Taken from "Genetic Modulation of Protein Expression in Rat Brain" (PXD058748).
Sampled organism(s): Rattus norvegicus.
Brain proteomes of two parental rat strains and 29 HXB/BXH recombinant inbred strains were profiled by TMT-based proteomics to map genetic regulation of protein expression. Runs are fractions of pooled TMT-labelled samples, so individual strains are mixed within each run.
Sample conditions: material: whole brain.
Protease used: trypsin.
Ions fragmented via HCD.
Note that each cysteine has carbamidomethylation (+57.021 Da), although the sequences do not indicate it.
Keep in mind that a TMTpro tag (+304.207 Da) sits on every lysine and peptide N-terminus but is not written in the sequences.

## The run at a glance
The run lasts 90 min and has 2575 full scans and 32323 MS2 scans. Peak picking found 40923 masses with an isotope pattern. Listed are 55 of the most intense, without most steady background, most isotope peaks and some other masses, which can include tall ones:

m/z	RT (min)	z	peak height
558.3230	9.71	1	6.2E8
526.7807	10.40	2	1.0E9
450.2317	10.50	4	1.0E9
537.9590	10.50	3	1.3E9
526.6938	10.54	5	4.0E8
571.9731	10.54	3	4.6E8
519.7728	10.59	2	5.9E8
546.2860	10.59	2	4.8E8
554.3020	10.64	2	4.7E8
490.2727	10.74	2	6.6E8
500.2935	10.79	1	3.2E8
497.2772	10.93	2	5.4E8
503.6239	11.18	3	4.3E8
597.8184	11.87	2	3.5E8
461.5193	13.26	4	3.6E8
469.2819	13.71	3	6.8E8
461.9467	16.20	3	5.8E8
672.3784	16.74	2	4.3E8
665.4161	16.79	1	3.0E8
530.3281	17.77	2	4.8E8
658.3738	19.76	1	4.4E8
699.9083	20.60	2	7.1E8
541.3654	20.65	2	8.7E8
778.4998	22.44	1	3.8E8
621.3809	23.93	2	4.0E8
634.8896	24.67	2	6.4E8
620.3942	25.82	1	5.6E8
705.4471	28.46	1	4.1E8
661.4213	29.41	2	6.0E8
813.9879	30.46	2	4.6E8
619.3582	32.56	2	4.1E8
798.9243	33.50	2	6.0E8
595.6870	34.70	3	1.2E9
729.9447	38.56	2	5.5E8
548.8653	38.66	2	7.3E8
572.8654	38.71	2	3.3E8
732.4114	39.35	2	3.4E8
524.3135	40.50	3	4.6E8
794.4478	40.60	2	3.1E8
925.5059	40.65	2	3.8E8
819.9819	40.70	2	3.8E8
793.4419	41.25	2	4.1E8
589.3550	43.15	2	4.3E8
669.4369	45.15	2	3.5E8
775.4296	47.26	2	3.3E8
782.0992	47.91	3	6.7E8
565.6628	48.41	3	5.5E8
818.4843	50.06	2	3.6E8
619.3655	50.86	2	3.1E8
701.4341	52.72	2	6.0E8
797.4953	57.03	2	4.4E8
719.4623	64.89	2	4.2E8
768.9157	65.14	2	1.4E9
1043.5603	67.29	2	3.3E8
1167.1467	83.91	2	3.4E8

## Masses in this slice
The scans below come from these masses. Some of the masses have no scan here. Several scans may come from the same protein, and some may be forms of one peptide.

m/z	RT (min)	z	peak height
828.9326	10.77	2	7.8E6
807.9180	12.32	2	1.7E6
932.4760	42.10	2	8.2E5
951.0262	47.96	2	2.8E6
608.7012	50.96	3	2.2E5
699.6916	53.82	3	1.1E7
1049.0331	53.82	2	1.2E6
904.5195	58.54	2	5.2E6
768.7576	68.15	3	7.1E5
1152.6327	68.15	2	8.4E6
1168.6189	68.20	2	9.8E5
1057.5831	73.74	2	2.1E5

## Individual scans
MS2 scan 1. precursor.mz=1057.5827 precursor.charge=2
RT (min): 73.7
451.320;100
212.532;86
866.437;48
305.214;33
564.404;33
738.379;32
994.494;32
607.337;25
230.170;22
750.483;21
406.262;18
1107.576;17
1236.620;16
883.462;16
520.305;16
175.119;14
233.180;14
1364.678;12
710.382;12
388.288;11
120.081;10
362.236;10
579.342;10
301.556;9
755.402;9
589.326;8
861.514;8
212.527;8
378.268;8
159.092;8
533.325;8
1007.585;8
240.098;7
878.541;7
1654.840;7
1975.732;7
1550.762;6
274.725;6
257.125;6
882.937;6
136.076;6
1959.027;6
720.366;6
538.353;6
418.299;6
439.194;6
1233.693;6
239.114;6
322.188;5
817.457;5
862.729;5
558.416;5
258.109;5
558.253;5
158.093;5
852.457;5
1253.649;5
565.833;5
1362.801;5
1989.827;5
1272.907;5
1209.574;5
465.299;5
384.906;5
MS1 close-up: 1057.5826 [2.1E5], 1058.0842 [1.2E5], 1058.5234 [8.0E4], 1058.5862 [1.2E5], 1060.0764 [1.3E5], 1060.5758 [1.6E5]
Assigned peaks: y1 +K (451.320), y2 +I (564.404), y3 +W (750.483), y4 +Q (878.541), y5 +E (1007.585), b1 +T (406.262), b2 +N (520.305), b3 +S (607.337), b4 +M (738.379), b5 +Q (866.437), b6 +Q (994.494), b7 +L (1107.576), b8 +E (1236.620), b9 +Q (1364.678), b10 +W (1550.762), y4-NH3 (861.514), b3-H2O (589.326), b4-H2O (720.366), a1 (378.268), a3 (579.342), a4 (710.382), int. EQ-H2O (240.098), int. QQ (257.125), int. EQ (258.109), immonium W (159.092), intact tag (305.214)
First choice: TNSMQQLEQWIK (0.99)
Protein: Pleckstrin homology domain containing A5 (Plekha5, E9PTG5)

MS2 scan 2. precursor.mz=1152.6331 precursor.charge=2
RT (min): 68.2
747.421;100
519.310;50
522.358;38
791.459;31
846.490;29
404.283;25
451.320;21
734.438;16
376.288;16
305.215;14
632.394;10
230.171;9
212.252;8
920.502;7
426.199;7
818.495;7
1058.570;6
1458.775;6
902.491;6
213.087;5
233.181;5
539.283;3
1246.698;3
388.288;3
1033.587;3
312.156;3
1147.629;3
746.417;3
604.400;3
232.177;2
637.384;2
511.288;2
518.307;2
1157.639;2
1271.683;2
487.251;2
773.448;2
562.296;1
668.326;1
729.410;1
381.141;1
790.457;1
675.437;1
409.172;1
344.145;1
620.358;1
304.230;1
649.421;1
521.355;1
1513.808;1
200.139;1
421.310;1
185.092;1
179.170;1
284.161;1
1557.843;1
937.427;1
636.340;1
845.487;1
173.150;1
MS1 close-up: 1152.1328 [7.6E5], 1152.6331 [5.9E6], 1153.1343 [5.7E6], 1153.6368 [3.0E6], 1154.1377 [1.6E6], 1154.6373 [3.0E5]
Assigned peaks: y1 +K (451.320), y2 +A (522.358), y3 +D (637.384), y4 +P (734.438), y5 +G (791.459), y6 +E (920.502), y7 +I (1033.587), y8 +N (1147.629), y9 +V (1246.698), y11 +PD (1458.775), y12 +V (1557.843), b1 +V (404.283), b2 +D (519.310), b3 +I (632.394), b4 +D (747.421), b5 +V (846.490), b7 +PD (1058.570), b8 +V (1157.639), b9 +N (1271.683), b11 +IE (1513.808), y3-NH3 (620.358), y5-H2O (773.448), y6-H2O (902.491), b4-H2O (729.410), a1 (376.288), a3 (604.400), a5 (818.495), int. PD-CO (185.092), int. PD (213.087), int. DVP (312.156), int. DID (344.145), int. PDVN (426.199), int. PDVNI (539.283), int. PDVNIE (668.326), intact tag (305.215)
First choice: VDIDVPDVNIEGPDAK (0.99)
Protein: AHNAK nucleoprotein (Ahnak, A0ABK0LFP9)

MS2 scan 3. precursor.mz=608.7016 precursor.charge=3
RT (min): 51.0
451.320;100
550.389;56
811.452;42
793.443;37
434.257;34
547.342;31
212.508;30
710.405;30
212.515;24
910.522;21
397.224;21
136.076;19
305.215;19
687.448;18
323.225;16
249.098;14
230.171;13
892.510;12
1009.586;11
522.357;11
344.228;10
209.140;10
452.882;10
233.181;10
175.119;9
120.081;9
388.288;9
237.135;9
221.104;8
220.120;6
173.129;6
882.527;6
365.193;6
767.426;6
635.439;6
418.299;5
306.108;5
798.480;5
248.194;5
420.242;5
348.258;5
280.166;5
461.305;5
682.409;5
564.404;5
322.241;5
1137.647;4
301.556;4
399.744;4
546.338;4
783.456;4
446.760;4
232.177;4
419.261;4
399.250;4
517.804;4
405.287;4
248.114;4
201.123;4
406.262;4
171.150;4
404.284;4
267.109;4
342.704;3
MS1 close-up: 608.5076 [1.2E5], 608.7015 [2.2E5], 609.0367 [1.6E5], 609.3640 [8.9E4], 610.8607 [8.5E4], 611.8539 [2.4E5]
Assigned peaks: y1 +K (451.320), y2 +V (550.389), y3 +H (687.448), y3++ (344.228), b1 +E (434.257), b2 +L (547.342), b3 +Y (710.405), b4 +T (811.452), b5 +V (910.522), b6 +V (1009.586), b7 +Q (1137.647), y4-NH3 (798.480), y4-NH3++ (399.744), b4-H2O (793.443), b5-H2O (892.510), a1 (406.262), a3 (682.409), a4 (783.456), a5 (882.527), int. TV-CO (173.129), int. TV (201.123), int. HV-CO (209.140), int. HV (237.135), int. VQH (365.193), immonium Y (136.076), intact tag (305.215)
First choice: ELYTVVQHVK (0.99)
Protein: Wings apart-like protein homolog (Wapl, D4ADT3)

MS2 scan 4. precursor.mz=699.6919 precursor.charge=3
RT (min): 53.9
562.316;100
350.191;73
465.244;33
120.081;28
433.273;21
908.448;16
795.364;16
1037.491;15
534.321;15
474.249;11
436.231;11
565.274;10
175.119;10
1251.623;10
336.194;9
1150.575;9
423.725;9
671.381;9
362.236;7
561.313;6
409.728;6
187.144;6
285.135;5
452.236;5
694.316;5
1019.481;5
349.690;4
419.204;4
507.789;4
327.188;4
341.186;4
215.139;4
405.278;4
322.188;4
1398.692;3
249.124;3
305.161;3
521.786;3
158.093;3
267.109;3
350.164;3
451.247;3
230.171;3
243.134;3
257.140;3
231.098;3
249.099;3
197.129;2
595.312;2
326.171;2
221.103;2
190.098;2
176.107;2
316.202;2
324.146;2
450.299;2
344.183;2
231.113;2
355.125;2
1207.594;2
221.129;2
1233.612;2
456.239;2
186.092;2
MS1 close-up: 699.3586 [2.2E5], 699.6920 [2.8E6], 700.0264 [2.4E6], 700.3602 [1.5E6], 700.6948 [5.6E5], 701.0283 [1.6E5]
Assigned peaks: y1 +R (175.119), y2 +F (322.188), y3 +N (436.231), y4 +E (565.274), y5 +E (694.316), y6 +T (795.364), y7 +L (908.448), y8 +E (1037.491), y9 +I (1150.575), y10 +T (1251.623), y11 +F (1398.692), b1 +G (362.236), b2 +A (433.273), b3 +E (562.316), b4++ +H (350.191), b5++ +F (423.725), b6++ +T (474.249), b8++ +IE (595.312), y1-NH3 (158.093), y2-NH3 (305.161), y3-NH3 (419.204), y8-H2O (1019.481), y10-H2O (1233.612), b4-H2O++ (341.186), b6-H2O++ (465.244), b7-H2O++ (521.786), a2 (405.278), a3 (534.321), int. TI-CO (187.144), int. TI-H2O (197.129), int. TI (215.139), int. FT-CO (221.129), int. TE (231.098), int. FT-H2O (231.113), int. IE (243.134), int. EH-H2O (249.099), int. FT (249.124), int. HF-CO (257.140), int. EH (267.109), int. HF (285.135), int. TIE-H2O (326.171), int. TIE (344.183), immonium F (120.081)
First choice: GAEHFTIELTEENFR (0.99)
Protein: ERC protein 2 (Erc2, Q8K3M6)

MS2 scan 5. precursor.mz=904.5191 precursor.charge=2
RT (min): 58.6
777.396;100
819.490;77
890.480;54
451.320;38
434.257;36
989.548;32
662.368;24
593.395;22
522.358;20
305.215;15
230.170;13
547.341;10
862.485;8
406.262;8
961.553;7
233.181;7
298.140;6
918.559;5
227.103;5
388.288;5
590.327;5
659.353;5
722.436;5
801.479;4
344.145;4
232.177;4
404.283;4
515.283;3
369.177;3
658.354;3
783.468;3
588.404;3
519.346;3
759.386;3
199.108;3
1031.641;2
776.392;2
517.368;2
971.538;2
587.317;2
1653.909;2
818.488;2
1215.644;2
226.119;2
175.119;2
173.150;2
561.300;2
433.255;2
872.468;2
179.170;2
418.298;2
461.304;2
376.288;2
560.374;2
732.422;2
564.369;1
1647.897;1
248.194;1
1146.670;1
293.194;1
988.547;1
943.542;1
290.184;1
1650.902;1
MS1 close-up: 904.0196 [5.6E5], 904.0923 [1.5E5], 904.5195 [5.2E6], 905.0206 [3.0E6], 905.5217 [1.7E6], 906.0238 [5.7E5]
Assigned peaks: y1 +K (451.320), y2 +A (522.358), y3 +A (593.395), y4 +E (722.436), y5 +P (819.490), y6 +V (918.559), y7 +L (1031.641), y8 +D (1146.670), b1 +E (434.257), b2 +L (547.341), b3 +D (662.368), b4 +D (777.396), b5 +L (890.480), b6 +V (989.548), b8 +PE (1215.644), y5-H2O (801.479), b4-H2O (759.386), b5-H2O (872.468), b6-H2O (971.538), a1 (406.262), a2 (519.346), a5 (862.485), a6 (961.553), int. PE-CO (199.108), int. PE (227.103), int. PEA (298.140), int. LDD (344.145), int. PEAA (369.177), intact tag (305.215)
First choice: ELDDLVPEAAK (0.99)
Protein: SWI/SNF related, matrix associated, actin dependent regulator of chromatin, subfamily c, member 2 (Smarcc2, D4A510)

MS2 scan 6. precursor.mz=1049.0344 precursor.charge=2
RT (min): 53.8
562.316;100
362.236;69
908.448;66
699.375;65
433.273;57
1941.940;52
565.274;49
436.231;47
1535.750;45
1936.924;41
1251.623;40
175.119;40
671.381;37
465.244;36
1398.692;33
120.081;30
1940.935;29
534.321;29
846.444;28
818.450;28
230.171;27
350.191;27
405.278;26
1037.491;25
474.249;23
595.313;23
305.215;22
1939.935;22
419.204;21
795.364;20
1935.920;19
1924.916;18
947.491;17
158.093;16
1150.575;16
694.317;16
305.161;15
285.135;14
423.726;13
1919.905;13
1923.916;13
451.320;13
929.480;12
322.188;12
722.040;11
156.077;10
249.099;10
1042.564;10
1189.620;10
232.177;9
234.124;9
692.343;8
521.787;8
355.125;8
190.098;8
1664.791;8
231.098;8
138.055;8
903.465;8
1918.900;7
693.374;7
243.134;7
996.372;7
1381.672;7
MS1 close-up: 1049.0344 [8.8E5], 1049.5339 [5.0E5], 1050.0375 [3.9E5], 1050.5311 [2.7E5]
Same neutral mass as scan 4, in a different charge state and at about the same time. Recurring here: that scan's y4, y5, y6, y7, y8, y9, y10 and y11.
Assigned peaks: y1 +R (175.119), y2 +F (322.188), y3 +N (436.231), y4 +E (565.274), y5 +E (694.317), y6 +T (795.364), y7 +L (908.448), y8 +E (1037.491), y9 +I (1150.575), y10 +T (1251.623), y11 +F (1398.692), y12 +H (1535.750), y13 +E (1664.791), b1 +G (362.236), b2 +A (433.273), b3 +E (562.316), b4 +H (699.375), b5 +F (846.444), b6 +T (947.491), b8 +IE (1189.620), b8++ (595.313), y1-NH3 (158.093), y2-NH3 (305.161), y3-NH3 (419.204), y11-NH3 (1381.672), b6-H2O (929.480), b7-H2O (1042.564), b7-H2O++ (521.787), b10-H2O++ (693.374), a2 (405.278), a3 (534.321), a4 (671.381), a5 (818.450), int. TE (231.098), int. IE (243.134), int. HF (285.135), immonium F (120.081), intact tag (305.215)
First choice: GAEHFTIELTEENFR (0.99)
Protein: ERC protein 2 (Erc2, Q8K3M6)

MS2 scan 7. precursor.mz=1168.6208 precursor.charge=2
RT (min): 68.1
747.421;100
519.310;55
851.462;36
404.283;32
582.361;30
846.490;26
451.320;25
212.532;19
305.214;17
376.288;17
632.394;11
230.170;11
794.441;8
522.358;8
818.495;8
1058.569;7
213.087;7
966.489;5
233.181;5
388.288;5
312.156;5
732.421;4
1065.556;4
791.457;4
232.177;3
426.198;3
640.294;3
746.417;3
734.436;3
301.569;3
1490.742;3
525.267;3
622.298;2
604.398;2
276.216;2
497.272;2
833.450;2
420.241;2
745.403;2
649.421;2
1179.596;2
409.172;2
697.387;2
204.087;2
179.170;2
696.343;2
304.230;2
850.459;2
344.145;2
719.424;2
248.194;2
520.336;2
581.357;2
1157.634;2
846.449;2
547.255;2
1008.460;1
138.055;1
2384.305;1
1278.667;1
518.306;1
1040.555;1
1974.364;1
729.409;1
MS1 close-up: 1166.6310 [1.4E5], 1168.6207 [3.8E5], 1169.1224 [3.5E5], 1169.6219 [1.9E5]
Assigned peaks: y1 +K (451.320), y2 +M (582.361), y3 +D (697.387), y4 +P (794.441), y5 +G (851.462), y6 +D (966.489), y7 +V (1065.556), y8 +N (1179.596), y9 +V (1278.667), y11 +PD (1490.742), b1 +V (404.283), b2 +D (519.310), b3 +I (632.394), b4 +D (747.421), b5 +V (846.490), b7 +PD (1058.569), b8 +V (1157.634), y5-H2O (833.450), b4-H2O (729.409), b7-H2O (1040.555), a1 (376.288), a3 (604.398), a4 (719.424), a5 (818.495), int. PD (213.087), int. DVP (312.156), int. DID (344.145), int. PDVN (426.198), int. PDVNV (525.267), int. PDVNVD (640.294), intact tag (305.214)
First choice: VDIDVPDVNVDGPDMK (0.99)
Protein: AHNAK nucleoprotein (Ahnak, A0ABK0LFP9)

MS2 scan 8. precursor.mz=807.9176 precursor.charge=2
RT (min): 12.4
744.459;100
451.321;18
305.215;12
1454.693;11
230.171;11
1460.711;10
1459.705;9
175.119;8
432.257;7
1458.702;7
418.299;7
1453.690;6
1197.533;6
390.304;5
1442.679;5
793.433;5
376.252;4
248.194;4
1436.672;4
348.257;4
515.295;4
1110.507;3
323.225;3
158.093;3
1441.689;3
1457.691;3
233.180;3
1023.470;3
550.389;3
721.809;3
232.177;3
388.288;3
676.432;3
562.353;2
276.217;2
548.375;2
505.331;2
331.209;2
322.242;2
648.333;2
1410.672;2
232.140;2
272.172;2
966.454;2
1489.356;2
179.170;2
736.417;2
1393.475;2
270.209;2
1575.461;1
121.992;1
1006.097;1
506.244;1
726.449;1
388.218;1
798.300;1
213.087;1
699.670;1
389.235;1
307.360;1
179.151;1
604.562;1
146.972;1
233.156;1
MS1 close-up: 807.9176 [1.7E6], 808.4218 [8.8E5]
Assigned peaks: y1 +R (175.119), y2 +G (232.140), y3 +V (331.209), y4 +T (432.257), y6 +SE (648.333), y10 (966.454), y11 +G (1023.470), y12 +S (1110.507), y13 +S (1197.533), b1 +L (418.299), b2 +S (505.331), b5 +SGS (736.417), b6 +G (793.433), y1-NH3 (158.093), a1 (390.304), intact tag (305.215)
First choice: LSSGSGSSSETVGR (0.99)
Protein: Rho guanine nucleotide exchange factor 17 (Arhgef17, A0A0G2JXT9)

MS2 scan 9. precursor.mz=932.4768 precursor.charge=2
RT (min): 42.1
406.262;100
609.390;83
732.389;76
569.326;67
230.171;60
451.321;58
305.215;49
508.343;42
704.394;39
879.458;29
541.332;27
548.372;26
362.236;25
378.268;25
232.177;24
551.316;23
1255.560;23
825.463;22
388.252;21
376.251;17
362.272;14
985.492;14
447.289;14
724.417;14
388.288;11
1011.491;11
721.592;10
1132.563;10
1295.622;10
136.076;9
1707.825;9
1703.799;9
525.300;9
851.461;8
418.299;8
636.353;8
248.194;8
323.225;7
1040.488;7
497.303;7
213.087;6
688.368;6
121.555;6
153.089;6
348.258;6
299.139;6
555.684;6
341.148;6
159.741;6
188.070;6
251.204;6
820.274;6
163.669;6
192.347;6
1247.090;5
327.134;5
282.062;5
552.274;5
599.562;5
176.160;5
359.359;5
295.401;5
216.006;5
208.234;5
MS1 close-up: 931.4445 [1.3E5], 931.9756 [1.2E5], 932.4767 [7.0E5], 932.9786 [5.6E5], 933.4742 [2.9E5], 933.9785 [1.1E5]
Assigned peaks: y1 +K (451.321), y2 +G (508.343), y3 +T (609.390), y4 +D (724.417), y5 +T (825.463), y6 +C (985.492), y7 +F (1132.563), y8 +Y (1295.622), b1 +T (406.262), b2 +Y (569.326), b3 +Y (732.389), b4 +F (879.458), b7 +CTD (1255.560), b2-H2O (551.316), a1 (378.268), a2 (541.332), a3 (704.394), a4 (851.461), int. YY-CO (299.139), int. YY (327.134), immonium Y (136.076), intact tag (305.215)
First choice: TYYFCTDTGK (0.99)
Protein: Pleckstrin homology domain containing A5 (Plekha5, E9PTG5)

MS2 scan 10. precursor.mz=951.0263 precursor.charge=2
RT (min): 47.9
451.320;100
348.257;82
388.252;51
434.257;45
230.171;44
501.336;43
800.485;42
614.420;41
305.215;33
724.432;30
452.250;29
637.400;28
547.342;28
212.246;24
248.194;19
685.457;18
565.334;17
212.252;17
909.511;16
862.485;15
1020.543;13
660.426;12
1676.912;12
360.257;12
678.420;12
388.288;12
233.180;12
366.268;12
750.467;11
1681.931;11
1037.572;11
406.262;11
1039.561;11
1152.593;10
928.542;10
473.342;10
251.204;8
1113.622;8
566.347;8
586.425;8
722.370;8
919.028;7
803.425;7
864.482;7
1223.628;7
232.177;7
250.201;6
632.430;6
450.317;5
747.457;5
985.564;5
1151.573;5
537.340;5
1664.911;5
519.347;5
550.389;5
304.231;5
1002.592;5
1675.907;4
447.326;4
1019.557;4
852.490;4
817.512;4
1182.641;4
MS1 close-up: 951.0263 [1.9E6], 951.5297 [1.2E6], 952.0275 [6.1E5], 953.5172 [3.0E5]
Assigned peaks: y1 +K (451.320), y2 +W (637.400), y3 +S (724.432), y4 +Q (852.490), y5 +G (909.511), y6 +Q (1037.572), y7 +D (1152.593), y8 +A (1223.628), b1 +M(+15.99) (452.250), b2 +L (565.334), b3 +L (678.420), b5 +AD (864.482), y6-H2O (1019.557), y6-NH3 (1020.543), b2-CH4SO (501.336), b3-CH4SO (614.420), b4-CH4SO (685.457), b5-CH4SO (800.485), b6-CH4SO (928.542), b7-CH4SO (985.564), b8-CH4SO (1113.622), a2 (537.340), precursor-CH4SO++ (919.028), intact tag (305.215)
First choice: M(+15.99)LLADQGQSWK (0.99)
Protein: Glutathione S-transferase P (Gstp1, P04906)

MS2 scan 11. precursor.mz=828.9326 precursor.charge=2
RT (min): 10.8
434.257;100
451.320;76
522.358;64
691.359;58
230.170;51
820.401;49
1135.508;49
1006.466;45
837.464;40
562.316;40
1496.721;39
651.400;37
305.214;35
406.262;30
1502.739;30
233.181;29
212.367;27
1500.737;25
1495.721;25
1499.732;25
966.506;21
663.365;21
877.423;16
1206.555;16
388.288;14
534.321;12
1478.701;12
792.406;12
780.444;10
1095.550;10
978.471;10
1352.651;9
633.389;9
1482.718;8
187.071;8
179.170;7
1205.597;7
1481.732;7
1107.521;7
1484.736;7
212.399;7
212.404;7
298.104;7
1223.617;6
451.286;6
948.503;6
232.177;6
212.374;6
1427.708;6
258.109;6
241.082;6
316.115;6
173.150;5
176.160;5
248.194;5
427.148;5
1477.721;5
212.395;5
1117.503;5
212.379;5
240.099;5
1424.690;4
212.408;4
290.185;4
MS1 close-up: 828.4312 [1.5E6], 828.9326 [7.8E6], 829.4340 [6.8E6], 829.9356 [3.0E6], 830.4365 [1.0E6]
Assigned peaks: y1 +K (451.320), y2 +A (522.358), y3 +E (651.400), y4 +E (780.444), y5 +G (837.464), y6 +E (966.506), y7 +E (1095.550), y8 +Q (1223.617), b1 +E (434.257), b2 +Q (562.316), b3 +E (691.359), b4 +E (820.401), b5 +G (877.423), b6 +E (1006.466), b7 +E (1135.508), b8 +A (1206.555), y3-H2O (633.389), y6-H2O (948.503), y8-H2O (1205.597), b7-H2O (1117.503), a1 (406.262), a2 (534.321), a3 (663.365), a4 (792.406), a6 (978.471), a7 (1107.521), int. EG (187.071), int. QE-H2O (240.099), int. QE (258.109), int. EEG-H2O (298.104), int. EEG (316.115), intact tag (305.214)
First choice: EQEEGEEAK (0.99)
Protein: Gamma-synuclein (Sncg, Q63544)

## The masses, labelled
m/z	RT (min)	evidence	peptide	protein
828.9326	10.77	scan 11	EQEEGEEAK	Sncg
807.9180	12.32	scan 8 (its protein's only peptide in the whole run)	LSSGSGSSSETVGR	Arhgef17 (rests on one peptide)
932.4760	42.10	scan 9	TYYFCTDTGK	Plekha5
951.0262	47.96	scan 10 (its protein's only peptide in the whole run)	M(+15.99)LLADQGQSWK	Gstp1 (rests on one peptide)
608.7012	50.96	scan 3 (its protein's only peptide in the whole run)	ELYTVVQHVK	Wapl (rests on one peptide)
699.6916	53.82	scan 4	GAEHFTIELTEENFR	Erc2
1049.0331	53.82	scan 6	GAEHFTIELTEENFR	Erc2
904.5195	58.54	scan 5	ELDDLVPEAAK	Smarcc2
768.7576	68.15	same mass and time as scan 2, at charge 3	VDIDVPDVNIEGPDAK	Ahnak
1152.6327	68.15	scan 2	VDIDVPDVNIEGPDAK	Ahnak
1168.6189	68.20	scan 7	VDIDVPDVNVDGPDMK	Ahnak
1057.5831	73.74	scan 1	TNSMQQLEQWIK	Plekha5

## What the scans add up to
- Scans 1 and 9: 2 peptides of Pleckstrin homology domain containing A5 (Plekha5, E9PTG5). These scans cover residues 246-255 and 415-426 of its 1281 residues.
- Scans 2 and 7: 2 peptides of AHNAK nucleoprotein (Ahnak, A0ABK0LFP9). These scans cover residues 1313-1328 and 4616-4631 of its 5678 residues.